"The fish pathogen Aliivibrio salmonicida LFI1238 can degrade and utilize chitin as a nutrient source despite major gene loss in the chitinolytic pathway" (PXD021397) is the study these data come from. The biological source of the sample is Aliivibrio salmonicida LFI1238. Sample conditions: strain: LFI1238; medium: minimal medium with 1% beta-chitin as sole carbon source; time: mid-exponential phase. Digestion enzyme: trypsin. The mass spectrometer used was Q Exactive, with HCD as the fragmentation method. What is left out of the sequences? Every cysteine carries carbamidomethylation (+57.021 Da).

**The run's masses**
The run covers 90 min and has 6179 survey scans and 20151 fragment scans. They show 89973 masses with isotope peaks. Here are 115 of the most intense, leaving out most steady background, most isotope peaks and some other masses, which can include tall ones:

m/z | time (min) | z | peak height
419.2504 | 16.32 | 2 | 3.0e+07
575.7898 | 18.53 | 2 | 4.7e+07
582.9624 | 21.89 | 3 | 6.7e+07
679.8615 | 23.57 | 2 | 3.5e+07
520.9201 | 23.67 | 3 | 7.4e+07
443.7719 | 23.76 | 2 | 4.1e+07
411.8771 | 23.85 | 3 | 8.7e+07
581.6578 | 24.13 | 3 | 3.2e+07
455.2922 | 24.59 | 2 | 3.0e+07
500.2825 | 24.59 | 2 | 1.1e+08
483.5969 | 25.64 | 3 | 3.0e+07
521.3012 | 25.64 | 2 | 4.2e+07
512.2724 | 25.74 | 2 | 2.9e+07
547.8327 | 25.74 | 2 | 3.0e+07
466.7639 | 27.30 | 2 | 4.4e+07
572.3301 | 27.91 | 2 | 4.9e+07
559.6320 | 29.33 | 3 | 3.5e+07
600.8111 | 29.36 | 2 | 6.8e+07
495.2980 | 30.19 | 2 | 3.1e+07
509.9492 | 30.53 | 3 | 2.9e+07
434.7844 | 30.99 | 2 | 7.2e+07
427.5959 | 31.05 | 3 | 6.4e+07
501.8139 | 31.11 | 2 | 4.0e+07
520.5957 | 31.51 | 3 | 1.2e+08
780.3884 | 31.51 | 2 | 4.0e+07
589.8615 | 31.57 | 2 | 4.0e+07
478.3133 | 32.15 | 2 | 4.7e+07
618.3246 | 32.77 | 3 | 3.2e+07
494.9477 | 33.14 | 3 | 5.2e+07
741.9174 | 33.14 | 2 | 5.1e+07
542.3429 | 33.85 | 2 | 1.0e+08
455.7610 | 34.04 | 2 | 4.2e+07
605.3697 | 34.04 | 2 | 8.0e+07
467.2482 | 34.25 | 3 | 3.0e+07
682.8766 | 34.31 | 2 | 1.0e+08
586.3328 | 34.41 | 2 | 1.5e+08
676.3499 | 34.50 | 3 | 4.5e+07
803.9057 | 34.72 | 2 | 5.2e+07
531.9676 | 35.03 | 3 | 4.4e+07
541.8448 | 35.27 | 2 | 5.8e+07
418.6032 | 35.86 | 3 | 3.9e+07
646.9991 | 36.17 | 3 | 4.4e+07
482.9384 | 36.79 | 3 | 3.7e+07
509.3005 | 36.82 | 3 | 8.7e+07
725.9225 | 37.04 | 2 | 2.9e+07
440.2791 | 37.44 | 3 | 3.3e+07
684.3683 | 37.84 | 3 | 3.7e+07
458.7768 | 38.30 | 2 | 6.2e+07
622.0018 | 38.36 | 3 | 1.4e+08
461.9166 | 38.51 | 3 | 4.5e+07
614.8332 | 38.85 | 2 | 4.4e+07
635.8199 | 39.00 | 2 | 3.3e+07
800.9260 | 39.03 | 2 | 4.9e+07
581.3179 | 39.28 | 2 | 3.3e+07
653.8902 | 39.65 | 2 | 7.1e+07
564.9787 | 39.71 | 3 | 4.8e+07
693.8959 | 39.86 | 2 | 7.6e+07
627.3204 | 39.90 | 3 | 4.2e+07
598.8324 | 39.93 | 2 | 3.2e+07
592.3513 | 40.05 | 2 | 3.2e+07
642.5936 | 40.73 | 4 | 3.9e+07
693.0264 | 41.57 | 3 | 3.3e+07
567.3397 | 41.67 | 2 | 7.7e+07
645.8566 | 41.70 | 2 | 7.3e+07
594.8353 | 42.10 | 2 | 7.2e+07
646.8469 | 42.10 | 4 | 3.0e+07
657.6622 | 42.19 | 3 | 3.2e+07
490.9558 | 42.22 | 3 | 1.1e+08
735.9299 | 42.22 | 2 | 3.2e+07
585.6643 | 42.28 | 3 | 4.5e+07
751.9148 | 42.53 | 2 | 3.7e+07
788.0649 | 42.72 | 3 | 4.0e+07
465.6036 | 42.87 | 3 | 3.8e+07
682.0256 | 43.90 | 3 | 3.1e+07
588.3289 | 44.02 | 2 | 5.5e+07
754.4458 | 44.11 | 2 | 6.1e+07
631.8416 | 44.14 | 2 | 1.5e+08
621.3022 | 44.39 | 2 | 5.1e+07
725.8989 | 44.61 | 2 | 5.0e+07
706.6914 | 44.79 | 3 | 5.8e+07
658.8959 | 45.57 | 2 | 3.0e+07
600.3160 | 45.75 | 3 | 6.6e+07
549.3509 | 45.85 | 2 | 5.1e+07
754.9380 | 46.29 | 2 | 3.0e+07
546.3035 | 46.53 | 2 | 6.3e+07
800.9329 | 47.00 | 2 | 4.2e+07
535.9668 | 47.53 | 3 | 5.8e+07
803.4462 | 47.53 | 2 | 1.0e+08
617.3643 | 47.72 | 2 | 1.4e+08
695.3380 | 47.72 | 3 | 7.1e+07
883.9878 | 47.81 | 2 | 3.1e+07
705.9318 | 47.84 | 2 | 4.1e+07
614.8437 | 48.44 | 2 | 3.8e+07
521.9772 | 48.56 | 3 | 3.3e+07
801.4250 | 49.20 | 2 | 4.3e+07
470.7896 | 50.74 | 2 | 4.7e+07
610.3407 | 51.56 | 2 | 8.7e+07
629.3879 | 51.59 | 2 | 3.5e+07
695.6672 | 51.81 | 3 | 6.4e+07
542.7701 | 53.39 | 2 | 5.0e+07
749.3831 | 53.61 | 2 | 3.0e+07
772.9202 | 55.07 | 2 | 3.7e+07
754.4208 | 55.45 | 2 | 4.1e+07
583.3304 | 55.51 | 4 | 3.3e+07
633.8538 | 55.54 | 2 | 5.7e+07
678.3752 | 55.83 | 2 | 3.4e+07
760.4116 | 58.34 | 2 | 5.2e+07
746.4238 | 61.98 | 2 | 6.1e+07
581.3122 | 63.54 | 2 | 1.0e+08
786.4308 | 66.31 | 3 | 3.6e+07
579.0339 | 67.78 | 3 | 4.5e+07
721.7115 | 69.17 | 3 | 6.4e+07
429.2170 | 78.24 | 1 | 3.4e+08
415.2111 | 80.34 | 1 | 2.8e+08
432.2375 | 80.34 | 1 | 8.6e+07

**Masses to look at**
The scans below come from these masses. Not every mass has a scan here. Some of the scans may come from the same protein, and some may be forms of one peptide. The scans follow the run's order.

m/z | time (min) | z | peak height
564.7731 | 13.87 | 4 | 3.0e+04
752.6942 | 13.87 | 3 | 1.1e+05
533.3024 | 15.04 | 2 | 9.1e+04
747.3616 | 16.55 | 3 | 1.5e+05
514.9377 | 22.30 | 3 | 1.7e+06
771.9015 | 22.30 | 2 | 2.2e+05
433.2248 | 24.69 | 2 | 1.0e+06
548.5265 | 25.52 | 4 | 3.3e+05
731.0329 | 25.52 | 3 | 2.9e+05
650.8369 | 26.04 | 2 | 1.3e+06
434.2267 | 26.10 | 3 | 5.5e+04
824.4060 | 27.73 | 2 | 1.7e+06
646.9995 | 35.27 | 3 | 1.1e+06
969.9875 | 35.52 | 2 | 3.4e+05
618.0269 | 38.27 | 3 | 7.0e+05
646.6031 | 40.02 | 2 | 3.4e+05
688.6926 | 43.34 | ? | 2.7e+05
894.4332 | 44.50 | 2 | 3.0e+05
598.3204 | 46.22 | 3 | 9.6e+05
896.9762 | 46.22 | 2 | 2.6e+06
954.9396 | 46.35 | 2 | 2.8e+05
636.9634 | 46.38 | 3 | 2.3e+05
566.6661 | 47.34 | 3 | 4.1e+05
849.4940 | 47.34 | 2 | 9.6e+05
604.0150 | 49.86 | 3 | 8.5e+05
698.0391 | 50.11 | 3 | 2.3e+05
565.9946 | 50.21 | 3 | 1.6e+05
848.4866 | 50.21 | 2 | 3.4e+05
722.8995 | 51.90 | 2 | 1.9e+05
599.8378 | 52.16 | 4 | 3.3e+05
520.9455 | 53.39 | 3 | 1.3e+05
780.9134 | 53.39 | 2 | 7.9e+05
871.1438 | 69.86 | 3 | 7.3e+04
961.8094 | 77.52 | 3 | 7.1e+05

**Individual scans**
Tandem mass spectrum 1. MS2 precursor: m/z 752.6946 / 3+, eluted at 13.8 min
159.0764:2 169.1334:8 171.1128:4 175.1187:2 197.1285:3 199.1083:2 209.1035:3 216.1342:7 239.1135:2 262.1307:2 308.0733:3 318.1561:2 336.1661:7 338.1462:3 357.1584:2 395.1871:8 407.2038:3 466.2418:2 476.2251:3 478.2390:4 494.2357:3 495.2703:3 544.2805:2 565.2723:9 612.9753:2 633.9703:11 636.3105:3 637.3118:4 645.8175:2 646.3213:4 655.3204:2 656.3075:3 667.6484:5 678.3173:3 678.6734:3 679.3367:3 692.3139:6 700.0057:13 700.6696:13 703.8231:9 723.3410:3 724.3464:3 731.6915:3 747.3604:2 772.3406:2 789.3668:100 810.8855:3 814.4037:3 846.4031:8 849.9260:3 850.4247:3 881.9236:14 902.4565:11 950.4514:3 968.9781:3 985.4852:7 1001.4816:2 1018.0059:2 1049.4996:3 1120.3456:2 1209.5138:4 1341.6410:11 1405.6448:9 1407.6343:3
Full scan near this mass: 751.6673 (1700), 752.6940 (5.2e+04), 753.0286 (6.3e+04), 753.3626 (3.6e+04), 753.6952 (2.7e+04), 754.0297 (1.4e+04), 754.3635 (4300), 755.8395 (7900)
Candidate: SAPTHAASKPVCM(ox)IPNCAATR - 0.99
Peak identities: {"y7": 789.3668, "y16++": 881.9236, "y19+++": 700.0057, "y8": 902.4565, "y12-CH4SO": 1341.6410, "y12": 1405.6448, "b6": 565.2723, "y15++": 846.4031, "internal PV-CO": 169.1334, "y7++": 395.1871, "y9-CH4SO": 985.4852, "internal SK": 216.1342, "internal PTH": 336.1661, "y6": 692.3139, "y18+++": 667.6484, "internal PT-CO": 171.1128, "y10": 1209.5138, "internal PTHAA": 478.2390, "internal HA": 209.1035, "b5-H2O": 476.2251, "internal CM(ox)": 308.0733, "y14++": 810.8855, "y17++": 950.4514, "y16-CH4SO++ M+1": 850.4247, "internal APTH": 407.2038, "y15-CH4SO++": 814.4037, "b5": 494.2357, "y6-NH3++": 338.1462, "b8": 723.3410, "y16-CH4SO++": 849.9260, "b7": 636.3105, "internal PV": 197.1285, "y1": 175.1187, "a5": 466.2418, "b2": 159.0764, "internal TH": 239.1135, "internal PT": 199.1083, "internal PTH-H2O": 318.1561, "y7-NH3": 772.3406, "internal PVC": 357.1584}

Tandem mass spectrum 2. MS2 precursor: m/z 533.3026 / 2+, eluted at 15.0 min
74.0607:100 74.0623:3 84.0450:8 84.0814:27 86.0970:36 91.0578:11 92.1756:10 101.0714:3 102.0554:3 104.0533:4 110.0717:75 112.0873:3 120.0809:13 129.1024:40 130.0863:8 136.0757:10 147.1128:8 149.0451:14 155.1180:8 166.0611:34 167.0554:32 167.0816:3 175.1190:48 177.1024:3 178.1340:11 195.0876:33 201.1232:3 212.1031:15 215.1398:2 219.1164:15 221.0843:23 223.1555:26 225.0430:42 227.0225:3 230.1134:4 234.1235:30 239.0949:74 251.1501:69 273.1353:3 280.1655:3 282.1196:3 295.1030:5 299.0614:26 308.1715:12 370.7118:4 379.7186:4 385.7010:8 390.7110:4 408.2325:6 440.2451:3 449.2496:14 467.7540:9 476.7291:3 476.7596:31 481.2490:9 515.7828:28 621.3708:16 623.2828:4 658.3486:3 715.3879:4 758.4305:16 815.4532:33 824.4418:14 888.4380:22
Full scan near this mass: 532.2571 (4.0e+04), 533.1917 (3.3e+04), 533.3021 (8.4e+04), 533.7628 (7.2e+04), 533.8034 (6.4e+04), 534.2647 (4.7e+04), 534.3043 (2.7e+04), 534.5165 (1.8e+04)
Candidate: LHGHSFLVR - 0.99
Peak identities: {"imm H": 110.0717, "b2": 251.1501, "y1": 175.1190, "imm L/I": 86.0970, "y7": 815.4532, "y8++": 476.7596, "a2": 223.1555, "y5": 621.3708, "y6": 758.4305, "imm F": 120.0809, "b3": 308.1715, "y8-H2O++": 467.7540, "y7++": 408.2325, "y6++": 379.7186, "y6-H2O++": 370.7118, "internal GHS": 282.1196, "imm R-NH3": 112.0873}

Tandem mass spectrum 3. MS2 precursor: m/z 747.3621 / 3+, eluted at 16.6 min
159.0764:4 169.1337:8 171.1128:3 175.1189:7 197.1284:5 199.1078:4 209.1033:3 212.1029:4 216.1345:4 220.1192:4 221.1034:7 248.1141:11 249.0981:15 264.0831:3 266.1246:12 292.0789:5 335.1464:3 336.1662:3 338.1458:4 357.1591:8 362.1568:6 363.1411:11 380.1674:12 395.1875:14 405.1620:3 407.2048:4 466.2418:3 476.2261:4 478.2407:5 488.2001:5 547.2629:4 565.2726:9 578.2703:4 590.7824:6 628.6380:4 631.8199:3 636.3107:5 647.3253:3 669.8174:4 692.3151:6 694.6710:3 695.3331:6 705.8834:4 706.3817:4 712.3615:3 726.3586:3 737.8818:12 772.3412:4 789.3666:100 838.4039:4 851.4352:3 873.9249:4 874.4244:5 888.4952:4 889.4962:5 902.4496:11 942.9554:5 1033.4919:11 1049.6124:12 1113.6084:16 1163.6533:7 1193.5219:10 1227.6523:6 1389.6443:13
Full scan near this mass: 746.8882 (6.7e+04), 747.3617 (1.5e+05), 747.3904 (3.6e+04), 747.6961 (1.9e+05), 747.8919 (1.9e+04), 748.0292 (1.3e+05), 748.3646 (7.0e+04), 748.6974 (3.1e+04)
Against scan 1, the neutral mass is about 16.00 Da lighter. Shared peaks include scan 1's b2, b6, b7, y1, y6, y7, y7++ and y8. Moved by the same mass, divided by the ion's charge: scan 1's y10 to 1193.5219, y12 to 1389.6443, y15++ to 838.4039, y16++ to 873.9249, y19+++ to 694.6710.
Candidate: SAPTHAASKPVCMIPNCAATR - 0.99
Peak identities: {"y7": 789.3666, "y7++": 395.1875, "y12": 1389.6443, "y8": 902.4496, "y9": 1033.4919, "y10": 1193.5219, "b6": 565.2726, "internal PVC": 357.1591, "internal PV-CO": 169.1337, "y1": 175.1189, "y6": 692.3151, "internal CM": 292.0789, "internal PTHAA": 478.2407, "internal PVCM": 488.2001, "b7": 636.3107, "y16++ M+1": 874.4244, "internal PV": 197.1284, "internal PT": 199.1078, "y6-NH3++": 338.1458, "internal APTH": 407.2048, "internal SK": 216.1345, "internal PN": 212.1029, "b6-H2O": 547.2629, "b13++": 669.8174, "y5": 578.2703, "b5-H2O": 476.2261, "y16++": 873.9249, "y7-NH3": 772.3412, "y15++": 838.4039, "b2": 159.0764, "b9": 851.4352, "internal HA": 209.1033, "internal PT-CO": 171.1128, "internal CMI": 405.1620, "internal CM-CO": 264.0831, "b14++": 726.3586, "y19+++": 694.6710, "internal PTH": 336.1662}

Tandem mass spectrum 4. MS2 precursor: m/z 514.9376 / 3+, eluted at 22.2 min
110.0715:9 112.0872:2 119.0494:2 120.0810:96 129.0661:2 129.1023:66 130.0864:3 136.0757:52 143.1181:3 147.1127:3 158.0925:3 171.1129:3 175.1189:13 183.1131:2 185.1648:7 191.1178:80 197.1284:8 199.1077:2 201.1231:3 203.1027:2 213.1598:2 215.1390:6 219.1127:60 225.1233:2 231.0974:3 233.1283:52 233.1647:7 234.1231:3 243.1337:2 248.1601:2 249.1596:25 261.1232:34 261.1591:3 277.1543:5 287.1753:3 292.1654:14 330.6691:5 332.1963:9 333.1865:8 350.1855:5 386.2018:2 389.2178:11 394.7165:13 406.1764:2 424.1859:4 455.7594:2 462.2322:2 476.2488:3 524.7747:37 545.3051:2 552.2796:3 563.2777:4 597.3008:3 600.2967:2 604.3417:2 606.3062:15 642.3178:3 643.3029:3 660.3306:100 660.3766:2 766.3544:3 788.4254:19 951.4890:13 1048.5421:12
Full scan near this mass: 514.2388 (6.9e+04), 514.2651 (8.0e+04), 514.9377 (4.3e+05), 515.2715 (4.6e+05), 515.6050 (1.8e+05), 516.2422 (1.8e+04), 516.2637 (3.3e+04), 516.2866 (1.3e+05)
Candidate: AFIYPYKPTESAR - 0.99
Peak identities: {"y6": 660.3306, "imm F": 120.0810, "a2": 191.1178, "b2": 219.1127, "imm Y": 136.0757, "internal YP-CO": 233.1283, "y9++": 524.7747, "internal YP": 261.1232, "internal IY-CO": 249.1596, "y7": 788.4254, "y10++": 606.3062, "internal YK": 292.1654, "y1": 175.1189, "y8": 951.4890, "y7++": 394.7165, "y9": 1048.5421, "internal PYK": 389.2178, "b3": 332.1963, "y3": 333.1865, "internal FI-CO": 233.1647, "internal IY": 277.1543, "y6++": 330.6691, "y5": 563.2777, "internal YPY": 424.1859, "internal TE": 231.0974, "y1-NH3": 158.0925, "internal FI": 261.1591, "b10-NH3++": 597.3008, "internal PT-CO": 171.1129, "y6-H2O": 642.3178, "y8++": 476.2488, "y6-NH3": 643.3029, "internal YPYK": 552.2796, "y7-NH3++": 386.2018, "internal TE-CO": 203.1027, "y4": 462.2322, "internal PT": 199.1077, "imm R-NH3": 112.0872}

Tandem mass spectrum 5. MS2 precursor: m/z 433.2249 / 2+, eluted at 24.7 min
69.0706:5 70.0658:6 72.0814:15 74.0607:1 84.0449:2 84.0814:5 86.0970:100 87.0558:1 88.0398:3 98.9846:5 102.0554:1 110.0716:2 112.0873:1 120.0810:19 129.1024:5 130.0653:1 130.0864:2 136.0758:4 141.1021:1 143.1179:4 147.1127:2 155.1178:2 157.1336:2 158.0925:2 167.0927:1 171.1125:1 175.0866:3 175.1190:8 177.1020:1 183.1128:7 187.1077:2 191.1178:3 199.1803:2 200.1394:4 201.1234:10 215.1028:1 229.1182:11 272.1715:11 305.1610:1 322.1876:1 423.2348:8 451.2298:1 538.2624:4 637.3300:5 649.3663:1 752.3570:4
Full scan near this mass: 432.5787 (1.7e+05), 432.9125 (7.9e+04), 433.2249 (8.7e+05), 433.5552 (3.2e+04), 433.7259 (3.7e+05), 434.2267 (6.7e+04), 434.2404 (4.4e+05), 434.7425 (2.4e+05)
Candidate: IDVDTFR - 0.99
Peak identities: {"imm L/I": 86.0970, "imm F": 120.0810, "imm V": 72.0814, "b2": 229.1182, "a2": 201.1234, "y3": 423.2348, "y1": 175.1190, "y5": 637.3300, "y4": 538.2624, "y6": 752.3570, "imm D": 88.0398, "internal DV-CO": 187.1077, "y1-NH3": 158.0925, "y2-NH3": 305.1610, "internal DV": 215.1028, "y2": 322.1876, "imm T": 74.0607, "imm R-NH3": 112.0873}

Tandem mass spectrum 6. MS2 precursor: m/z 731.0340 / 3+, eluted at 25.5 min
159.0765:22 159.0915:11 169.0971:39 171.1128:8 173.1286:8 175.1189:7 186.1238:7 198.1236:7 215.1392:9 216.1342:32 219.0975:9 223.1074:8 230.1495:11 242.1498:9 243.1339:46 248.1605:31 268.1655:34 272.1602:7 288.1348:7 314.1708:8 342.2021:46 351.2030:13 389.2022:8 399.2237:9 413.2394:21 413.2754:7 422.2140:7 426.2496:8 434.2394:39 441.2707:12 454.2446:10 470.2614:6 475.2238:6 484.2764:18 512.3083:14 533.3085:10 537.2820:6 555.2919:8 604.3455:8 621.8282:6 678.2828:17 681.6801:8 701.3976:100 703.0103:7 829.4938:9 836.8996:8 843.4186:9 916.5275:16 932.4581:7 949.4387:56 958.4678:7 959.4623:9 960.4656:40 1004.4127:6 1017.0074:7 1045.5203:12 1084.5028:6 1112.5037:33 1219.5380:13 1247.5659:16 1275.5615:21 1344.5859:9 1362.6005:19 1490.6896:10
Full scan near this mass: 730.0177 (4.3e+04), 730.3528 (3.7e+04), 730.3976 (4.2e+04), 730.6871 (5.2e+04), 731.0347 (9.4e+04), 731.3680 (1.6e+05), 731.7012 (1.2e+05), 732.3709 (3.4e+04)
Candidate: TGIGADRYDYYSKPAVWTK - 0.99
Peak identities: {"y6": 701.3976, "b9": 949.4387, "y16++": 960.4656, "internal PA": 169.0971, "y3": 434.2394, "internal PAV": 268.1655, "b10": 1112.5037, "internal SK": 216.1342, "y2": 248.1605, "b2": 159.0765, "b11": 1275.5615, "b12": 1362.6005, "y8": 916.5275, "a11": 1247.5659, "y6++": 351.2030, "y18++": 1045.5203, "imm W": 159.0915, "y2-H2O": 230.1495, "internal PAVW": 454.2446, "y4": 533.3085, "b13": 1490.6896, "b12-H2O": 1344.5859, "internal IGA": 242.1498, "y7": 829.4938, "internal PAVWT": 555.2919, "y5": 604.3455, "internal GI": 171.1128, "y17++": 1017.0074, "b3": 272.1602, "internal WT": 288.1348, "internal SK-H2O": 198.1236, "y10++": 621.8282, "b9++": 475.2238, "a10": 1084.5028}

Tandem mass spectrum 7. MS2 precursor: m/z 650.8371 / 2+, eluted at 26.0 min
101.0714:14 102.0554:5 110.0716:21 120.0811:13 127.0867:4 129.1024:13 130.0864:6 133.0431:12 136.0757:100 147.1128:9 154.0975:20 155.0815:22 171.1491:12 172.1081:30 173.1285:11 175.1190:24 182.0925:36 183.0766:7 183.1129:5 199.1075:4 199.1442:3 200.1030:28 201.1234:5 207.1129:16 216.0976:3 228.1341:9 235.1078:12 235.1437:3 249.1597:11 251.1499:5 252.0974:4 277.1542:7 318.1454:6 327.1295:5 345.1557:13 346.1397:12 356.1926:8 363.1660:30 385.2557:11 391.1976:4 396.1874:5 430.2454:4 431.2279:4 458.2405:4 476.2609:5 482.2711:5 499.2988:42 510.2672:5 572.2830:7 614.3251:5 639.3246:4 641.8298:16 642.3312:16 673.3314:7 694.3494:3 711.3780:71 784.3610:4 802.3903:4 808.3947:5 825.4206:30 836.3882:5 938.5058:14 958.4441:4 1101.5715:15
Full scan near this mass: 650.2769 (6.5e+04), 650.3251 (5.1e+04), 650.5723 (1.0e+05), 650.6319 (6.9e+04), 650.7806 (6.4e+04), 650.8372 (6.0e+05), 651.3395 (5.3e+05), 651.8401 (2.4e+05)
Candidate: QAYLNPDNPLR - 0.99
Peak identities: {"imm Y": 136.0757, "y6": 711.3780, "y4": 499.2988, "b2-H2O": 182.0925, "y7": 825.4206, "a2": 172.1081, "b3": 363.1660, "b2": 200.1030, "y1": 175.1190, "precursor-H2O++ M+1": 642.3312, "precursor-H2O++": 641.8298, "internal AY-CO": 207.1129, "y9": 1101.5715, "y8": 938.5058, "a1": 101.0714, "b3-H2O": 345.1557, "internal AY": 235.1078, "b3-NH3": 346.1397, "y3": 385.2557, "internal YL-CO": 249.1597, "internal LN": 228.1341, "y6++": 356.1926, "b2-NH3": 183.0766, "internal YL": 277.1542, "b5-H2O": 572.2830, "internal NPD": 327.1295, "y4-NH3": 482.2711, "y7-NH3": 808.3947, "y5": 614.3251, "b7-H2O": 784.3610, "b4-H2O": 458.2405, "internal YLN": 391.1976, "y6-NH3": 694.3494}

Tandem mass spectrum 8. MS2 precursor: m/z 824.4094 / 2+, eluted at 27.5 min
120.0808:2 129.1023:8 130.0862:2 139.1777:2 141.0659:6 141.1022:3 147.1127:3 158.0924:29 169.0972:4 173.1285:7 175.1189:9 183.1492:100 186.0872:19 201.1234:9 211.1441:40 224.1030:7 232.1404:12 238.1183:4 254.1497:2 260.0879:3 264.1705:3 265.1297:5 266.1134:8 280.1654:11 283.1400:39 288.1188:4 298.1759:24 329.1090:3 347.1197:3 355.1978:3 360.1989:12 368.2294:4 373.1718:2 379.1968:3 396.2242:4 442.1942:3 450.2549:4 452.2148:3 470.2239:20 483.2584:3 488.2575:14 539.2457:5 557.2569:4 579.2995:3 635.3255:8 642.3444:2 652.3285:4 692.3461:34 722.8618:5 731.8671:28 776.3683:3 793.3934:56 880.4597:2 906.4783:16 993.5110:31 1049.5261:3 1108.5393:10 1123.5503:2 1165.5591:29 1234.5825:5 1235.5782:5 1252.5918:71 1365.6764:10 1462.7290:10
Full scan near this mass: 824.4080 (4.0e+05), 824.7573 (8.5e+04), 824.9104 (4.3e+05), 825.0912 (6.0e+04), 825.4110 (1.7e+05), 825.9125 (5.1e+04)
Candidate: NAPISGDSITGFQQGR - 0.99
Peak identities: {"internal PI-CO": 183.1492, "y12": 1252.5918, "y7": 793.3934, "internal PI": 211.1441, "b3": 283.1400, "y6": 692.3461, "y9": 993.5110, "y11": 1165.5591, "a2": 158.0924, "y14++": 731.8671, "internal PIS": 298.1759, "internal PISGD": 470.2239, "b2": 186.0872, "y8": 906.4783, "y4": 488.2575, "y2": 232.1404, "y3": 360.1989, "internal PIS-H2O": 280.1654, "y13": 1365.6764, "y10": 1108.5393, "y14": 1462.7290, "y1": 175.1189, "internal IS": 201.1234, "b3-NH3": 266.1134, "y5": 635.3255, "internal IS-CO": 173.1285, "y12-H2O M+1": 1235.5782, "y12-H2O": 1234.5825, "b3-H2O": 265.1297, "y14-H2O++": 722.8618, "b4": 396.2242, "internal PISGDS": 557.2569, "a4": 368.2294, "internal AP": 169.0972, "b4-NH3": 379.1968, "y7-NH3": 776.3683, "internal AP-CO": 141.1022, "internal PISG": 355.1978, "internal SGD": 260.0879, "internal SGDS": 347.1197, "b5": 483.2584, "imm F": 120.0808, "internal ISGD": 373.1718}
Likely also present: KVSISTTM(ox)GAGVSLDQSTLETTTK (3+), giving y1 147.1127, y4 450.2549, y5 579.2995, y8 880.4597, b11 1049.5261, y10 1123.5503

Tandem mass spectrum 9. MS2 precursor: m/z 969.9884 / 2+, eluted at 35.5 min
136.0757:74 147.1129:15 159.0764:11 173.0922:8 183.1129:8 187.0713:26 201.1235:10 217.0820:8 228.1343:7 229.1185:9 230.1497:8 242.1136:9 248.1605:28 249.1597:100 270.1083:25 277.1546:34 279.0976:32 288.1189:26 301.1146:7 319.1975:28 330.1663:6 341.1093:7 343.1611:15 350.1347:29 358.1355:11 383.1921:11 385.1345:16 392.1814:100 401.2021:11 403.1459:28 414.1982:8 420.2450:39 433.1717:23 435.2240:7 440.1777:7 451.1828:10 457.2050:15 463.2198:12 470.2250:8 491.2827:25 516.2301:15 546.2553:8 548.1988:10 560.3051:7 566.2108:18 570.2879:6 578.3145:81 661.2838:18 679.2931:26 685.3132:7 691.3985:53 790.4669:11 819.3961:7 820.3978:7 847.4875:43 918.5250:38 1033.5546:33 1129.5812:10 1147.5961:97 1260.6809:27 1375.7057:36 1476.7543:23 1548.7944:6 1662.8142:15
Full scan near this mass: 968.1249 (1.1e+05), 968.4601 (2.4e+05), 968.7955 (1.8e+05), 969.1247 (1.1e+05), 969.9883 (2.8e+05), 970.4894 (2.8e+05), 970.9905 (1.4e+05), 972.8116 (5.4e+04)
Candidate: IYDATDINDAGVISATATK - 0.99
Peak identities: {"b3": 392.1814, "a2": 249.1597, "y12": 1147.5961, "y6": 578.3145, "imm Y": 136.0757, "y7": 691.3985, "y9": 847.4875, "y4": 420.2450, "y10": 918.5250, "y14": 1375.7057, "b2": 277.1546, "y11": 1033.5546, "internal YD": 279.0976, "internal YDA": 350.1347, "y3": 319.1975, "y2": 248.1605, "internal DATD": 403.1459, "y13": 1260.6809, "b6": 679.2931, "internal DA": 187.0713, "internal DAT": 288.1189, "internal DAT-H2O": 270.1083, "y5": 491.2827, "y15": 1476.7543, "b6-H2O": 661.2838, "y1": 147.1129, "y17": 1662.8142, "internal DIN": 343.1611, "b4": 463.2198, "internal NDAG": 358.1355, "y8": 790.4669, "internal ATDI": 401.2021, "internal SA": 159.0764, "internal IS": 201.1235, "y12-H2O": 1129.5812, "internal YDAT": 451.1828, "internal DI": 229.1185, "internal INDA": 414.1982, "internal AT": 173.0922, "b5-H2O": 546.2553, "internal IS-H2O": 183.1129, "internal TD": 217.0820, "y2-H2O": 230.1497, "internal NDA": 301.1146, "y6-H2O": 560.3051, "internal IN": 228.1343, "a4": 435.2240, "internal TDI": 330.1663}

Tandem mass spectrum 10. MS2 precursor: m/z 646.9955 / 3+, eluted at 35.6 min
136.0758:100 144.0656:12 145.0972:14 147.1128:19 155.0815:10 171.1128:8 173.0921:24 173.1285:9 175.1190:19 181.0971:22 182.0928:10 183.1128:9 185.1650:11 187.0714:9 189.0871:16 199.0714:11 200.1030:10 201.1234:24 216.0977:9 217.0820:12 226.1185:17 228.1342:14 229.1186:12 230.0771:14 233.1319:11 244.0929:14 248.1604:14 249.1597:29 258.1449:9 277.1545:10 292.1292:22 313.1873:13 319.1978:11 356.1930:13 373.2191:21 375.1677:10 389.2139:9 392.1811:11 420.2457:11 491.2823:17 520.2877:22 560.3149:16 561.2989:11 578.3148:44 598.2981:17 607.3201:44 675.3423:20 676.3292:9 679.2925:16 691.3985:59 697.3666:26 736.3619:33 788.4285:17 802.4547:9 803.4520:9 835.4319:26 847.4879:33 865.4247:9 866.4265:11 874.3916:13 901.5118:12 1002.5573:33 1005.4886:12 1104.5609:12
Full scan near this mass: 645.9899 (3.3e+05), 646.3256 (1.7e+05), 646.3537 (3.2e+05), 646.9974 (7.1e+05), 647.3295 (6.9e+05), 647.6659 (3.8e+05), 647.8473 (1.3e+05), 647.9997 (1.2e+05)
Same neutral mass as scan 9, at another charge and at about the same time. Shared peaks include scan 9's y1, y2, y3, y4, y5, y6, y7 and y9.
Candidate: IYDATDINDAGVISATATK - 0.99
Peak identities: {"imm Y": 136.0758, "y7": 691.3985, "y6": 578.3148, "y9": 847.4879, "a2": 249.1597, "y1": 147.1128, "y5": 491.2823, "b6": 679.2925, "y2": 248.1604, "internal DAG": 244.0929, "internal AGV": 228.1342, "y3": 319.1978, "y4": 420.2457, "b3": 392.1811, "b2": 277.1545}

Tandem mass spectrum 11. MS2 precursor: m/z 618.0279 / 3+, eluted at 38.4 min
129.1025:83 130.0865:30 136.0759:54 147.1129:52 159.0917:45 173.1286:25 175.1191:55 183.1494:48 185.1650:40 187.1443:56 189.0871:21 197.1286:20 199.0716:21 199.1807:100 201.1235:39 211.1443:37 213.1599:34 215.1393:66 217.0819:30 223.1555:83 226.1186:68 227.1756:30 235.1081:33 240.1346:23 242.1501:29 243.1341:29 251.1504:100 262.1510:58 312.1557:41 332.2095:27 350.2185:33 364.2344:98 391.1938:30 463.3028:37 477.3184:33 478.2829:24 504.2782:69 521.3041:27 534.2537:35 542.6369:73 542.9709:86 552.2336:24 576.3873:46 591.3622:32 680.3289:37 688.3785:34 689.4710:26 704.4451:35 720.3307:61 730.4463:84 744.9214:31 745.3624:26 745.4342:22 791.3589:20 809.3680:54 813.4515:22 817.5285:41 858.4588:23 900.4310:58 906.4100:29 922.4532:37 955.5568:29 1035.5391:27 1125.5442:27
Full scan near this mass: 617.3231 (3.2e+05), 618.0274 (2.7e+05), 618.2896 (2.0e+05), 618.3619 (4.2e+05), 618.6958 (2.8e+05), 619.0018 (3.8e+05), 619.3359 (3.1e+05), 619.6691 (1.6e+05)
Candidate: IIHIVIQLIEKEM(ox)EK - 0.99
Peak identities: {"a2": 199.1807, "b3": 364.2344, "y13+++ M+1": 542.9709, "y1-H2O": 129.1025, "y13+++": 542.6369, "y6": 809.3680, "y1": 147.1129, "b5": 576.3873, "b7": 817.5285, "y7": 922.4532, "y5": 680.3289, "internal IHIV": 463.3028, "y11++": 688.3785, "internal HIV": 350.2185, "b4": 477.3184, "y12++": 744.9214, "y1-NH3": 130.0865, "b2": 227.1756, "y8": 1035.5391, "b6": 689.4710, "y4": 552.2336, "y7-CH4SO": 858.4588, "y13++": 813.4515, "y6-H2O": 791.3589}
Likely also present: IEDKDLADPQLLLESR (3+), giving y1 175.1191, b2 243.1341, y2 262.1510, y3 391.1938, y4 504.2782, y6 730.4463, b8 900.4310, y8 955.5568, b10 1125.5442

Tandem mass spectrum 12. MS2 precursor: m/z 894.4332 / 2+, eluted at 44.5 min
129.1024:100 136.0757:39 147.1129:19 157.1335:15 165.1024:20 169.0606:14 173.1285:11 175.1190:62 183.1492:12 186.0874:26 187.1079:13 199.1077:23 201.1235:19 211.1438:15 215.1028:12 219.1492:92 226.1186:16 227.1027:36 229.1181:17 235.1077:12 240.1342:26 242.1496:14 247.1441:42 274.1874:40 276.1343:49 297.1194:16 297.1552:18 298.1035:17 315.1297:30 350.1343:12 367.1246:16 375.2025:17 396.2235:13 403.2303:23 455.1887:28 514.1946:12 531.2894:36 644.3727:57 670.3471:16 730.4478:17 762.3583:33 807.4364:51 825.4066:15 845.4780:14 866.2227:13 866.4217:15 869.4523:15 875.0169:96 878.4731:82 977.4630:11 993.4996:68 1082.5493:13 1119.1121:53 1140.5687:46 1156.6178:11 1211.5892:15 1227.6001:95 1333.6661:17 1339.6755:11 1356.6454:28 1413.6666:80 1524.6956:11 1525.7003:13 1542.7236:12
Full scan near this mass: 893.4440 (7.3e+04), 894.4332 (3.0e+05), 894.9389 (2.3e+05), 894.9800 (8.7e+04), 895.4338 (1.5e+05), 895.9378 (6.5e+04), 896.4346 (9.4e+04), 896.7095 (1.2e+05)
Candidate: VFQGESFDAYLQEVR - 0.99
Peak identities: {"y10": 1227.6001, "a2": 219.1492, "y7": 878.4731, "y12": 1413.6666, "y8": 993.4996, "y1": 175.1190, "y5": 644.3727, "y6": 807.4364, "internal FQ": 276.1343, "y9": 1140.5687, "b2": 247.1441, "y2": 274.1874, "imm Y": 136.0757, "y4": 531.2894, "y13-H2O++": 762.3583, "internal QGE": 315.1297, "y11": 1356.6454, "internal QG": 186.0874, "y3": 403.2303, "internal EV-CO": 201.1235, "internal EV": 229.1181, "b3": 375.2025, "internal QGE-H2O": 297.1194, "internal LQ": 242.1496, "y13-NH3 M+1": 1525.7003, "internal SF": 235.1077, "internal SFD": 350.1343, "y13-NH3": 1524.6956}
Likely also present: DVRVPEEKEEKPEFDPILLRPVDDLELTVR (4+), giving b2 215.1028, y6 730.4478, b7 825.4066, y7 845.4780, b9 1082.5493, y10 1156.6178, b10 1211.5892

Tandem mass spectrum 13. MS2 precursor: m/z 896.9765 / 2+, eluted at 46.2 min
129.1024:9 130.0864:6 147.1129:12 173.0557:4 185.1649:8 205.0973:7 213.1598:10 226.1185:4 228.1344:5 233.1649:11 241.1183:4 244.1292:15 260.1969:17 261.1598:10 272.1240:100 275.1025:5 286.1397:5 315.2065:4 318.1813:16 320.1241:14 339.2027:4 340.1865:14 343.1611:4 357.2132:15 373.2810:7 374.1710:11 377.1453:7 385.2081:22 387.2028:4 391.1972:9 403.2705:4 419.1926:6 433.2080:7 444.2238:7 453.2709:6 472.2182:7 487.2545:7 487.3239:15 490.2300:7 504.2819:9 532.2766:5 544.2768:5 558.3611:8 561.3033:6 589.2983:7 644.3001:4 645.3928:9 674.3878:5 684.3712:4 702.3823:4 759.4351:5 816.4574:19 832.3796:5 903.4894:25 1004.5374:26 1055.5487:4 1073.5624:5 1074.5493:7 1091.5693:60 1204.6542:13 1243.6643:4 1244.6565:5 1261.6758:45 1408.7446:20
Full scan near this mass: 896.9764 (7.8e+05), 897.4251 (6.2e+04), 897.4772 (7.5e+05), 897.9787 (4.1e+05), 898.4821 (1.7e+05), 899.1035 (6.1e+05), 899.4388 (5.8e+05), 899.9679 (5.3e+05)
Candidate: GDVLFGLSTSGNSANILK - 0.99
Peak identities: {"b3": 272.1240, "y11": 1091.5693, "y13": 1261.6758, "y10": 1004.5374, "y9": 903.4894, "b4": 385.2081, "y14": 1408.7446, "y8": 816.4574, "y2": 260.1969, "internal LFG": 318.1813, "a4": 357.2132, "a3": 244.1292, "y4": 487.3239, "y12": 1204.6542, "y1": 147.1129, "internal LF-CO": 233.1649, "internal LF": 261.1598, "internal VL": 213.1598, "a5": 504.2819, "y1-H2O": 129.1024, "y6": 645.3928, "y5": 558.3611, "internal VL-CO": 185.1649, "b6": 589.2983, "y3": 373.2810, "internal FG": 205.0973, "y11-NH3": 1074.5493, "a6": 561.3033, "y1-NH3": 130.0864, "b5": 532.2766, "internal NI": 228.1344, "y7": 759.4351, "a7": 674.3878, "y13-NH3": 1244.6565, "y11-H2O": 1073.5624, "b7": 702.3823, "y13-H2O": 1243.6643, "b7-H2O": 684.3712, "b2": 173.0557}

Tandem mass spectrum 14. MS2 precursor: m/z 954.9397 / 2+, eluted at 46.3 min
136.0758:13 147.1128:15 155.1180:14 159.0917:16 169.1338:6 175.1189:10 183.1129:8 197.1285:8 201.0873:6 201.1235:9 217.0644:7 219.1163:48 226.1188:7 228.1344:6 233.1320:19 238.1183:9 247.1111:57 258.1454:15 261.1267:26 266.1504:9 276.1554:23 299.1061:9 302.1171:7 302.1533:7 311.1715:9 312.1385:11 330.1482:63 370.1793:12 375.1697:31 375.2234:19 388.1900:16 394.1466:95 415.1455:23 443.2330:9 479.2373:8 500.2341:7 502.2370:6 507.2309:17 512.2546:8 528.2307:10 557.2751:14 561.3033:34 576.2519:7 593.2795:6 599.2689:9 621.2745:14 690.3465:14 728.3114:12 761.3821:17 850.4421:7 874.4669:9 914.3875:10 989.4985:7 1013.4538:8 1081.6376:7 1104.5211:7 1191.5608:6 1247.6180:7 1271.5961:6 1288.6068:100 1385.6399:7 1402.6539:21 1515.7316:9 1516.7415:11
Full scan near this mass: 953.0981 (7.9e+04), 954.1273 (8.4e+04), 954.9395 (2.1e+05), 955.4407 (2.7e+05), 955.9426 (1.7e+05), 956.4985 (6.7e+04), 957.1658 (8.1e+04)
Candidate: M(ox)VM(ox)LNPSDDIAEWVEK - 0.99
Peak identities: {"y11": 1288.6068, "b3": 394.1466, "b3-CH4SO": 330.1482, "b2": 247.1111, "a2": 219.1163, "y4": 561.3033, "internal M(ox)LN": 375.1697, "internal M(ox)L": 261.1267, "internal PSDD": 415.1455, "y2": 276.1554, "y12": 1402.6539, "y3": 375.2234, "internal M(ox)L-CO": 233.1320, "y6": 761.3821, "b4": 507.2309, "imm W": 159.0917, "y1": 147.1128, "y2-H2O": 258.1454, "y5": 690.3465, "b5": 621.2745, "b5-CH4SO": 557.2751, "y13 M+1": 1516.7415, "internal PSDDI": 528.2307, "b4-CH4SO": 443.2330, "y13": 1515.7316, "y7": 874.4669, "internal PSDDIA": 599.2689, "b2-CH4SO": 183.1129, "a4": 479.2373, "y8": 989.4985, "y9": 1104.5211, "y10": 1191.5608, "internal AE": 201.0873, "internal LN": 228.1344, "a5": 593.2795}

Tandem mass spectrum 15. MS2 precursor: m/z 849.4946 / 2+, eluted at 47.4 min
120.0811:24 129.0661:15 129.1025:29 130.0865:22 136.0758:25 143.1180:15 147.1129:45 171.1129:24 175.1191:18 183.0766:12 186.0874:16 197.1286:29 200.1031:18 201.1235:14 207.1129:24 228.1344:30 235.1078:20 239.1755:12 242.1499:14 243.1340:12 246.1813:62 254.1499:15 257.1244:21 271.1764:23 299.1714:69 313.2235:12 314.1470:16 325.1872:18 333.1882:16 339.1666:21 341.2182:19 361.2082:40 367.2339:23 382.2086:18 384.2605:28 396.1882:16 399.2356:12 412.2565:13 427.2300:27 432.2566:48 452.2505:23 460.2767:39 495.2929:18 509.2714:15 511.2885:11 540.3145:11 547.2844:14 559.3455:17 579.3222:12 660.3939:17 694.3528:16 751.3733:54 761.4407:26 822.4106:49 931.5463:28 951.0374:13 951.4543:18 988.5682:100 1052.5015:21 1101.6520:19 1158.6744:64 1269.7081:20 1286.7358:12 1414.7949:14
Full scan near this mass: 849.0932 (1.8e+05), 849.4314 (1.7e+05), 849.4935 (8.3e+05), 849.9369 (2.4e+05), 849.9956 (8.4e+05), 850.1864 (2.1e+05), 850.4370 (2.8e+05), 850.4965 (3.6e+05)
Candidate: LGIGAQGLGGLTTVVDVK - 0.99
Peak identities: {"y10": 988.5682, "internal QGL": 299.1714, "y12": 1158.6744, "y2": 246.1813, "y1": 147.1129, "y3": 361.2082, "y4": 460.2767, "internal GIG": 228.1344, "y1-H2O": 129.1025, "y9": 931.5463, "a5": 384.2605, "y7": 761.4407, "b2": 171.1129, "y1-NH3": 130.0865, "internal GAQ": 257.1244, "y13-NH3": 1269.7081, "b4": 341.2182, "y11": 1101.6520, "y6": 660.3939, "y5": 559.3455, "internal GAQG": 314.1470, "a2": 143.1180, "internal IGA": 242.1499, "y15": 1414.7949, "b5": 412.2565, "b7-H2O": 579.3222, "y13": 1286.7358, "a4": 313.2235, "b6": 540.3145}

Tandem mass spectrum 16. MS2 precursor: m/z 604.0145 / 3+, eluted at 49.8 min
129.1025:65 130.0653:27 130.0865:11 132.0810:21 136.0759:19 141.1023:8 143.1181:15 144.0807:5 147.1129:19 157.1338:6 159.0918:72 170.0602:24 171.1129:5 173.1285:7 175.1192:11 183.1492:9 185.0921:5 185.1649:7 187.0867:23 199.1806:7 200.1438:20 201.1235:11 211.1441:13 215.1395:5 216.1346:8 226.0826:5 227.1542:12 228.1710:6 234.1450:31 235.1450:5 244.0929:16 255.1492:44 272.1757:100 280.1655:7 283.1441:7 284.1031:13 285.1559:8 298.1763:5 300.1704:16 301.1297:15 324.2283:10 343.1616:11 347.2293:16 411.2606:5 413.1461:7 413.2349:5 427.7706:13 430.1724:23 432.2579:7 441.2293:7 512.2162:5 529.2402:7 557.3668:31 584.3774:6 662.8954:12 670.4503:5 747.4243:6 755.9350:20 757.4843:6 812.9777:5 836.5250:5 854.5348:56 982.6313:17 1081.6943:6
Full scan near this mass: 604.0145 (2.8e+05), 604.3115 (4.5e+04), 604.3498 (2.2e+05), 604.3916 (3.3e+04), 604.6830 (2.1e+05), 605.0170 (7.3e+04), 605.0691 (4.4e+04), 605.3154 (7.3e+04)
Candidate: WIWNEVKPSLPLLSK - 0.99
Peak identities: {"a2": 272.1757, "imm W": 159.0918, "y1-H2O": 129.1025, "y8": 854.5348, "y5": 557.3668, "y2": 234.1450, "internal WNE": 430.1724, "y13++": 755.9350, "y1": 147.1129, "y9": 982.6313, "internal NE": 244.0929, "b2": 300.1704, "y3": 347.2293, "internal WN": 301.1297, "internal LP": 211.1441, "y8++": 427.7706, "y12++": 662.8954, "internal SL": 201.1235, "y1-NH3": 130.0865, "internal NEV": 343.1616, "internal LPL": 324.2283, "internal LP-CO": 183.1492, "y2-H2O": 216.1346, "internal WNEV": 529.2402, "internal SL-CO": 173.1285, "internal PSL-H2O": 280.1655, "internal VK": 228.1710, "y13-NH3++": 747.4243, "y10": 1081.6943, "y7": 757.4843, "y8-H2O": 836.5250, "y6": 670.4503, "internal PSL": 298.1763, "internal PS": 185.0921, "internal SLPL": 411.2606, "internal NE-H2O": 226.0826}

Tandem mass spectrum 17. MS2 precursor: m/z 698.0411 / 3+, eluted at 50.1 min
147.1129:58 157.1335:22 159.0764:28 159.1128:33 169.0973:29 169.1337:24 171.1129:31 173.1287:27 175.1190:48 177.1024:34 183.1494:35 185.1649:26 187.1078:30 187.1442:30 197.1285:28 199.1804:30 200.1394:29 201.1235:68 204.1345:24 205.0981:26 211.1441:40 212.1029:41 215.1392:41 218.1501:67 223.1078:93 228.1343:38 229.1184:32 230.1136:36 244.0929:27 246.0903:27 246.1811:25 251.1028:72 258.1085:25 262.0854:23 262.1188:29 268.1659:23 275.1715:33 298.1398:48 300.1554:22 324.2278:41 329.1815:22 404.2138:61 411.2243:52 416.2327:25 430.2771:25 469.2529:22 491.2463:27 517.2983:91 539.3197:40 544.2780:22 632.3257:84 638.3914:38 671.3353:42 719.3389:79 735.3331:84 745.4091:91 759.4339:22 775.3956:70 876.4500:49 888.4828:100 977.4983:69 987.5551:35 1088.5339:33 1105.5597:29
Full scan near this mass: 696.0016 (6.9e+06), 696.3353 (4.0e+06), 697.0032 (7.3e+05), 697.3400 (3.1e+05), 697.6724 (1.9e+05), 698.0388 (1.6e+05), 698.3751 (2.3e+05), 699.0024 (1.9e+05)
Candidate: SYVKPAELVQTMIDIGEAK - 0.99
Peak identities: {"b8": 888.4828, "a2": 223.1078, "y7": 745.4091, "y5": 517.2983, "y6": 632.3257, "b2": 251.1028, "b7": 775.3956, "y9": 977.4983, "y2-NH3": 201.1235, "y2": 218.1501, "y4": 404.2138, "y1": 147.1129, "internal PAEL": 411.2243, "y8": 876.4500, "internal PAE": 298.1398, "internal QT-H2O": 212.1029, "internal VQ": 228.1343, "internal QT": 230.1136, "b9": 987.5551, "y10-NH3": 1088.5339, "internal ID": 229.1184, "internal IG": 171.1129, "y10": 1105.5597, "internal PA": 169.0973, "y2-H2O": 200.1394, "internal GEA": 258.1085, "y10-H2O++": 544.2780, "y3-H2O": 329.1815, "internal IGE": 300.1554}

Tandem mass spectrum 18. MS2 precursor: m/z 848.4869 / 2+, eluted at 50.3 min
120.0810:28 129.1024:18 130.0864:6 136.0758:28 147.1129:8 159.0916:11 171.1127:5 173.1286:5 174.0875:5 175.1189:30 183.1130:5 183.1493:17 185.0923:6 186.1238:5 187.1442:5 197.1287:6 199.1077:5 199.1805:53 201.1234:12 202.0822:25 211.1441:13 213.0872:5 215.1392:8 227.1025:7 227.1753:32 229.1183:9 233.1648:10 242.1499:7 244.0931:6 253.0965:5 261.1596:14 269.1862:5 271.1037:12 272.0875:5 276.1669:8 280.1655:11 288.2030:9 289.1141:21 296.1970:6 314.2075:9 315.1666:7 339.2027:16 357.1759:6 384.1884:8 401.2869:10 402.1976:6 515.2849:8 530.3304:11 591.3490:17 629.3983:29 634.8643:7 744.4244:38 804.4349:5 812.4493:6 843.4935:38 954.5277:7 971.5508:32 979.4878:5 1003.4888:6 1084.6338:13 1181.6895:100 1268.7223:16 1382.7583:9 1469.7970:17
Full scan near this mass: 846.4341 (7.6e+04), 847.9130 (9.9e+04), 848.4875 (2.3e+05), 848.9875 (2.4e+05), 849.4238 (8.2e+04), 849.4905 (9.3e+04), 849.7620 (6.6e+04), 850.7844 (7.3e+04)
Candidate: LLSNSPLQVDVELLR - 0.99
Peak identities: {"y10": 1181.6895, "a2": 199.1805, "y6": 744.4244, "y7": 843.4935, "b2": 227.1753, "y8": 971.5508, "y1": 175.1189, "y5": 629.3983, "internal SN": 202.0822, "internal SNS": 289.1141, "y10++": 591.3490, "internal PL-CO": 183.1493, "y13": 1469.7970, "internal PLQ": 339.2027, "y11": 1268.7223, "internal PL": 211.1441, "y9": 1084.6338, "internal SNS-H2O": 271.1037, "internal LS": 201.1234, "y4": 530.3304, "y3": 401.2869, "b3": 314.2075, "internal VE": 229.1183, "y2": 288.2030, "y12": 1382.7583, "b5": 515.2849, "y11++": 634.8643, "internal LQ": 242.1499, "internal LSN": 315.1666, "y8-NH3": 954.5277, "b3-H2O": 296.1970, "internal LSNS": 402.1976, "internal SP": 185.0923, "internal LS-H2O": 183.1130, "internal LS-CO": 173.1286, "internal SN-CO": 174.0875}

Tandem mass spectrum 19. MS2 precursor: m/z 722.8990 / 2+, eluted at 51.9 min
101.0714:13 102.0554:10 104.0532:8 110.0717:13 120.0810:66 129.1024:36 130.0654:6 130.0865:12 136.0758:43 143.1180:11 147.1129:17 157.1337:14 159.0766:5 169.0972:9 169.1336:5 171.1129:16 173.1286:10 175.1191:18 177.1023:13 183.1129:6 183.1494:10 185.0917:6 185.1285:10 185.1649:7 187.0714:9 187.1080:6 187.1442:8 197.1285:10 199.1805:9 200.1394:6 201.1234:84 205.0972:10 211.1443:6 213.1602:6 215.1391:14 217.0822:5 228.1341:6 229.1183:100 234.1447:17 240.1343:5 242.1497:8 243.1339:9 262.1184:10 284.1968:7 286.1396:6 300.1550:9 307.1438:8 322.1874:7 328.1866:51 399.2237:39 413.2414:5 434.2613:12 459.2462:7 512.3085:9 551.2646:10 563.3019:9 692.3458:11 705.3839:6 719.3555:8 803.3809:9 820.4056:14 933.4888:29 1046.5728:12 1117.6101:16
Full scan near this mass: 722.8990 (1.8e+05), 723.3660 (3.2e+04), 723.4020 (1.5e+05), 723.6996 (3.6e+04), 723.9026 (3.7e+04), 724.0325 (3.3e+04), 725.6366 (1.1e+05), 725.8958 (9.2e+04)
Candidate: DLVAILQEESLSK - 0.99
Peak identities: {"b2": 229.1183, "a2": 201.1234, "b3": 328.1866, "b4": 399.2237, "y1-H2O": 129.1024, "y8": 933.4888, "y2": 234.1447, "y1": 147.1129, "internal VA": 171.1129, "y10": 1117.6101, "internal AI-CO": 157.1337, "y7": 820.4056, "imm Q": 101.0714, "y1-NH3": 130.0865, "y4": 434.2613, "y9": 1046.5728, "internal VA-CO": 143.1180, "y6": 692.3458, "imm E": 102.0554, "internal AI": 185.1285, "y7-NH3": 803.3809, "y5": 563.3019, "b5": 512.3085, "internal LQ": 242.1497, "internal LVA": 284.1968, "internal LV-CO": 185.1649, "internal LV": 213.1602, "internal ES": 217.0822}

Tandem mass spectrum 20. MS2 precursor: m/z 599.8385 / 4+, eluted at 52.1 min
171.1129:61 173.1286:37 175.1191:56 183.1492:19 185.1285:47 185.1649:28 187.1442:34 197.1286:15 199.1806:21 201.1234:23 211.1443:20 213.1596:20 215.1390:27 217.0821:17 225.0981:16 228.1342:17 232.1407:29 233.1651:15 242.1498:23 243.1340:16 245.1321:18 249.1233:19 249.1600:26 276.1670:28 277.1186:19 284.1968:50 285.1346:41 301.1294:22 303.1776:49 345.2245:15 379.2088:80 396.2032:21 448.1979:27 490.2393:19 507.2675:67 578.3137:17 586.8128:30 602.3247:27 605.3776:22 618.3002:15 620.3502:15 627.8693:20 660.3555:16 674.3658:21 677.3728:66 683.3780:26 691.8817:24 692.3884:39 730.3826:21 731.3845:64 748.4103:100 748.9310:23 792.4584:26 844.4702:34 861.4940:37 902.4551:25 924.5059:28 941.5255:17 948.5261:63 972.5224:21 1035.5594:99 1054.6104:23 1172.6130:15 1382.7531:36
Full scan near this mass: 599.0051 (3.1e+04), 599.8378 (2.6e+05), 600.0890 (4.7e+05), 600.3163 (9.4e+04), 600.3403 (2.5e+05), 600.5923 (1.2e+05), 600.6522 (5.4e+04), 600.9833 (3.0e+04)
Candidate: GILAVFHYIPLHSSIAGLQFGR - 0.99
Peak identities: {"y7": 748.4103, "y10": 1035.5594, "y3": 379.2088, "y4": 507.2675, "y6": 677.3728, "y7-NH3": 731.3845, "y9": 948.5261, "b2": 171.1129, "y1": 175.1191, "b3": 284.1968, "internal LA": 185.1285, "internal FH": 285.1346, "y13++ M+1": 692.3884, "y8": 861.4940, "internal SI-CO": 173.1286, "y13": 1382.7531, "y8-NH3": 844.4702, "y11++": 586.8128, "y2": 232.1407, "internal FHY": 448.1979, "y13++": 691.8817, "internal LQ": 242.1498, "internal SI": 201.1234, "internal HY": 301.1294, "internal IP": 211.1443, "y4-NH3": 490.2393, "internal IP-CO": 183.1492, "internal HS": 225.0981, "y11": 1172.6130, "y5": 620.3502}

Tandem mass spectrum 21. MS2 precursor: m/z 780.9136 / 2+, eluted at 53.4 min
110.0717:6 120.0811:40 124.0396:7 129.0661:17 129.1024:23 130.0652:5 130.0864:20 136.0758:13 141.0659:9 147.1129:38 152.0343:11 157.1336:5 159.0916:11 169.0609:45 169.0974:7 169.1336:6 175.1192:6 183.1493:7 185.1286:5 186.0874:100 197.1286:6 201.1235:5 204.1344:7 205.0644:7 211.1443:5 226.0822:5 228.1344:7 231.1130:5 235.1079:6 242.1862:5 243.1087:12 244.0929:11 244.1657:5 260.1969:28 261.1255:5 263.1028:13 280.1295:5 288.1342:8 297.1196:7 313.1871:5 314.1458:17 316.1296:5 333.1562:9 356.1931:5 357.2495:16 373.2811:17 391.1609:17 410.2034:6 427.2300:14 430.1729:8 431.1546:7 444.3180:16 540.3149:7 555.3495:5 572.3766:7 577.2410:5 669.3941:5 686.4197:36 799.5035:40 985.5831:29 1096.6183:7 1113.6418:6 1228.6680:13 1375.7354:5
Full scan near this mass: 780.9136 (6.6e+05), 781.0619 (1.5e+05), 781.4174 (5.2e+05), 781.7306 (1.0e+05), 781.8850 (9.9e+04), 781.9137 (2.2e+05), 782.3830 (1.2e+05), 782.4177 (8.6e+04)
Candidate: GQFDQWLNQALLK - 0.99
Peak identities: {"b2": 186.0874, "b2-NH3": 169.0609, "imm F": 120.0811, "y7": 799.5035, "y1": 147.1129, "y6": 686.4197, "y8": 985.5831, "y2": 260.1969, "y1-H2O": 129.1024, "y1-NH3": 130.0864, "y3": 373.2811, "internal QFD": 391.1609, "internal NQA": 314.1458, "y4": 444.3180, "internal LNQA": 427.2300, "internal FD": 263.1028, "y10": 1228.6680, "internal NQ": 243.1087, "internal DQ": 244.0929, "imm W": 159.0916, "b3": 333.1562, "b4-H2O": 430.1729, "y9-NH3": 1096.6183, "b4-NH3": 431.1546, "internal LN": 228.1344, "y5": 572.3766, "y9": 1113.6418, "internal FD-CO": 235.1079, "internal AL": 185.1286, "y11": 1375.7354, "b3-NH3": 316.1296, "internal FDQW": 577.2410, "internal AL-CO": 157.1336, "internal QAL": 313.1871, "y6-NH3": 669.3941, "internal LNQ": 356.1931, "y5-NH3": 555.3495, "y2-H2O": 242.1862}

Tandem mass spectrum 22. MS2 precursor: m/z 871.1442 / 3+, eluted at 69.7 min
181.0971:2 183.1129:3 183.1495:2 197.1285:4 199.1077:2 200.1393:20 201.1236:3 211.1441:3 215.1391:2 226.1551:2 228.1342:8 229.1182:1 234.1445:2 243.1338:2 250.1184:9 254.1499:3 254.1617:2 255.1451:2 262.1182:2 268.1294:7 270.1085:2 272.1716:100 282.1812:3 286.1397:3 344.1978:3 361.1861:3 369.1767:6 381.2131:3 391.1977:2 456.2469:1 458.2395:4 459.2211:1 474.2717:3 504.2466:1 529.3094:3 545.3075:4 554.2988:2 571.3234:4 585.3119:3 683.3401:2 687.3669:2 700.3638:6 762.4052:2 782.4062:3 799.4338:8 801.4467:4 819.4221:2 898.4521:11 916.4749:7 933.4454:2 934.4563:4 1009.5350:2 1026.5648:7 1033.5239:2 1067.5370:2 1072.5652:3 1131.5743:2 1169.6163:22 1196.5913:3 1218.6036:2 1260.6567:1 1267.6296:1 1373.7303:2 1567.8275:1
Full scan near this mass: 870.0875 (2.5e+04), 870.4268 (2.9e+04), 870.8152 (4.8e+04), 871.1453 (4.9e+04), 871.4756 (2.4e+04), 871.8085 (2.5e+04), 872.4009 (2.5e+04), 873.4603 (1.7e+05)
Candidate: unidentified

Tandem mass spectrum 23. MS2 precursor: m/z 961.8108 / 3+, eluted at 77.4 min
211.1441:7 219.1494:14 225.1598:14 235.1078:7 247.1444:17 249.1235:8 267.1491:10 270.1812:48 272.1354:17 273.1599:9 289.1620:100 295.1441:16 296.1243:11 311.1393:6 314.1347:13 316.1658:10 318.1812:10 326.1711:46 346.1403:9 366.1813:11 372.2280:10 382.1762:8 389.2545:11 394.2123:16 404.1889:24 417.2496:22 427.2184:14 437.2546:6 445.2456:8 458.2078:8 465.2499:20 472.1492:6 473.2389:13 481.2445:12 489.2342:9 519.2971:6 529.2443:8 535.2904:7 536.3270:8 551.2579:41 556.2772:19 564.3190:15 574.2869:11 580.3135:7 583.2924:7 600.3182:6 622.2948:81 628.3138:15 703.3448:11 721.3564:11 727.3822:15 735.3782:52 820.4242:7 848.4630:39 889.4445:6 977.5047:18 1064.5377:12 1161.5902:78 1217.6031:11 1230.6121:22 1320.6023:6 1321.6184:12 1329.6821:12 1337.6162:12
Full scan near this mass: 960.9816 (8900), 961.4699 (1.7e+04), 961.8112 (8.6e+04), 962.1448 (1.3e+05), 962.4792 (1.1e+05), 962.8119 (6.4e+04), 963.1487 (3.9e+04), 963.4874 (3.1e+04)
Candidate: unknown

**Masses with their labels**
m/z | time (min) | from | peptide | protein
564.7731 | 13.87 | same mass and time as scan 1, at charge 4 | SAPTHAASKPVCM(ox)IPNCAATR | Fumarate hydratase class I (B6EKE8)
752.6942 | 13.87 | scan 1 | SAPTHAASKPVCM(ox)IPNCAATR | Fumarate hydratase class I (B6EKE8)
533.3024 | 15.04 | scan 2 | LHGHSFLVR | 6-carboxy-5,6,7,8-tetrahydropterin synthase (B6EKD1)
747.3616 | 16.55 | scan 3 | SAPTHAASKPVCMIPNCAATR | Fumarate hydratase class I (B6EKE8)
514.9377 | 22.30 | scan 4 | AFIYPYKPTESAR | Exported protein (B6ELS1)
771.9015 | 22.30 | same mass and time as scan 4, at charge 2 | AFIYPYKPTESAR | Exported protein (B6ELS1)
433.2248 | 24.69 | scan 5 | IDVDTFR | Exported protein (B6ELS1)
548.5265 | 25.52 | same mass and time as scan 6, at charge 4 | TGIGADRYDYYSKPAVWTK | Exported protein (B6ELS1)
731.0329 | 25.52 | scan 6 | TGIGADRYDYYSKPAVWTK | Exported protein (B6ELS1)
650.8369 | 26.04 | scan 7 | QAYLNPDNPLR | Fumarate hydratase class I (B6EKE8)
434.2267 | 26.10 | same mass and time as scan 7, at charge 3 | QAYLNPDNPLR | Fumarate hydratase class I (B6EKE8)
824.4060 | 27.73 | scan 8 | NAPISGDSITGFQQGR | Exported protein (B6ELS1)
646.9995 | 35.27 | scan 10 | IYDATDINDAGVISATATK | Exported protein (B6ELS1)
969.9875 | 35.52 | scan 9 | IYDATDINDAGVISATATK | Exported protein (B6ELS1)
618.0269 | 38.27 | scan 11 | IIHIVIQLIEKEM(ox)EK | gmhA
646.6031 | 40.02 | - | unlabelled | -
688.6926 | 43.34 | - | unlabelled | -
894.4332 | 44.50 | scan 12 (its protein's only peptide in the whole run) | VFQGESFDAYLQEVR | rlmE (rests on one peptide)
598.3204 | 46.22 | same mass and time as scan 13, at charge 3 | GDVLFGLSTSGNSANILK | gmhA
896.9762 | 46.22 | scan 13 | GDVLFGLSTSGNSANILK | gmhA
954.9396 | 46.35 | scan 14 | M(ox)VM(ox)LNPSDDIAEWVEK | Fumarate hydratase class I (B6EKE8)
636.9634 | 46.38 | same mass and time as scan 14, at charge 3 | M(ox)VM(ox)LNPSDDIAEWVEK | Fumarate hydratase class I (B6EKE8)
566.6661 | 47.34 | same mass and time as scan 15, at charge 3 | LGIGAQGLGGLTTVVDVK | Fumarate hydratase class I (B6EKE8)
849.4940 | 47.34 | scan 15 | LGIGAQGLGGLTTVVDVK | Fumarate hydratase class I (B6EKE8)
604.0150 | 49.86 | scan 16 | WIWNEVKPSLPLLSK | 6-carboxy-5,6,7,8-tetrahydropterin synthase (B6EKD1)
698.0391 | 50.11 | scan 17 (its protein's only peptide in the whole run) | SYVKPAELVQTMIDIGEAK | Formate/nitrite transporter (B6EHI1) (rests on one peptide)
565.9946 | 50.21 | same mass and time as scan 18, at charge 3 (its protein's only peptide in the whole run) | LLSNSPLQVDVELLR | metAS (rests on one peptide)
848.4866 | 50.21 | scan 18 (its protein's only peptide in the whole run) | LLSNSPLQVDVELLR | metAS (rests on one peptide)
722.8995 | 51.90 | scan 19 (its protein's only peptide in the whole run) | DLVAILQEESLSK | wavC (rests on one peptide)
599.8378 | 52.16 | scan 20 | GILAVFHYIPLHSSIAGLQFGR | rffA
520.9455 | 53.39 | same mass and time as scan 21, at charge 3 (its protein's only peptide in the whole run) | GQFDQWLNQALLK | trxC (rests on one peptide)
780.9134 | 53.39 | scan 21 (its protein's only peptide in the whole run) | GQFDQWLNQALLK | trxC (rests on one peptide)
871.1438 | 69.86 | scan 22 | unlabelled | -
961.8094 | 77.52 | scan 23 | unlabelled | -

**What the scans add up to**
- Scans 1, 3, 7, 14 and 15: 4 peptides of Fumarate hydratase class I (VSAL_I1347, B6EKE8). These scans cover residues 112-122, 171-186, 252-269 and 272-292 of its 514 residues.
- Scans 2 and 16: 2 peptides of 6-carboxy-5,6,7,8-tetrahydropterin synthase (VSAL_I1330, B6EKD1). These scans cover residues 29-37 and 90-104 of its 120 residues.
- Scans 4, 5, 6, 8, 9 and 10: 5 peptides of Exported protein (VSAL_I1554, B6ELS1). These scans cover residues 184-199, 216-234, 396-402, 413-425 and 454-472 of its 554 residues.
- Scans 11 and 13: 2 peptides of Phosphoheptose isomerase (gmhA, B6EJU6). These scans cover residues 113-130 and 179-193 of its 193 residues.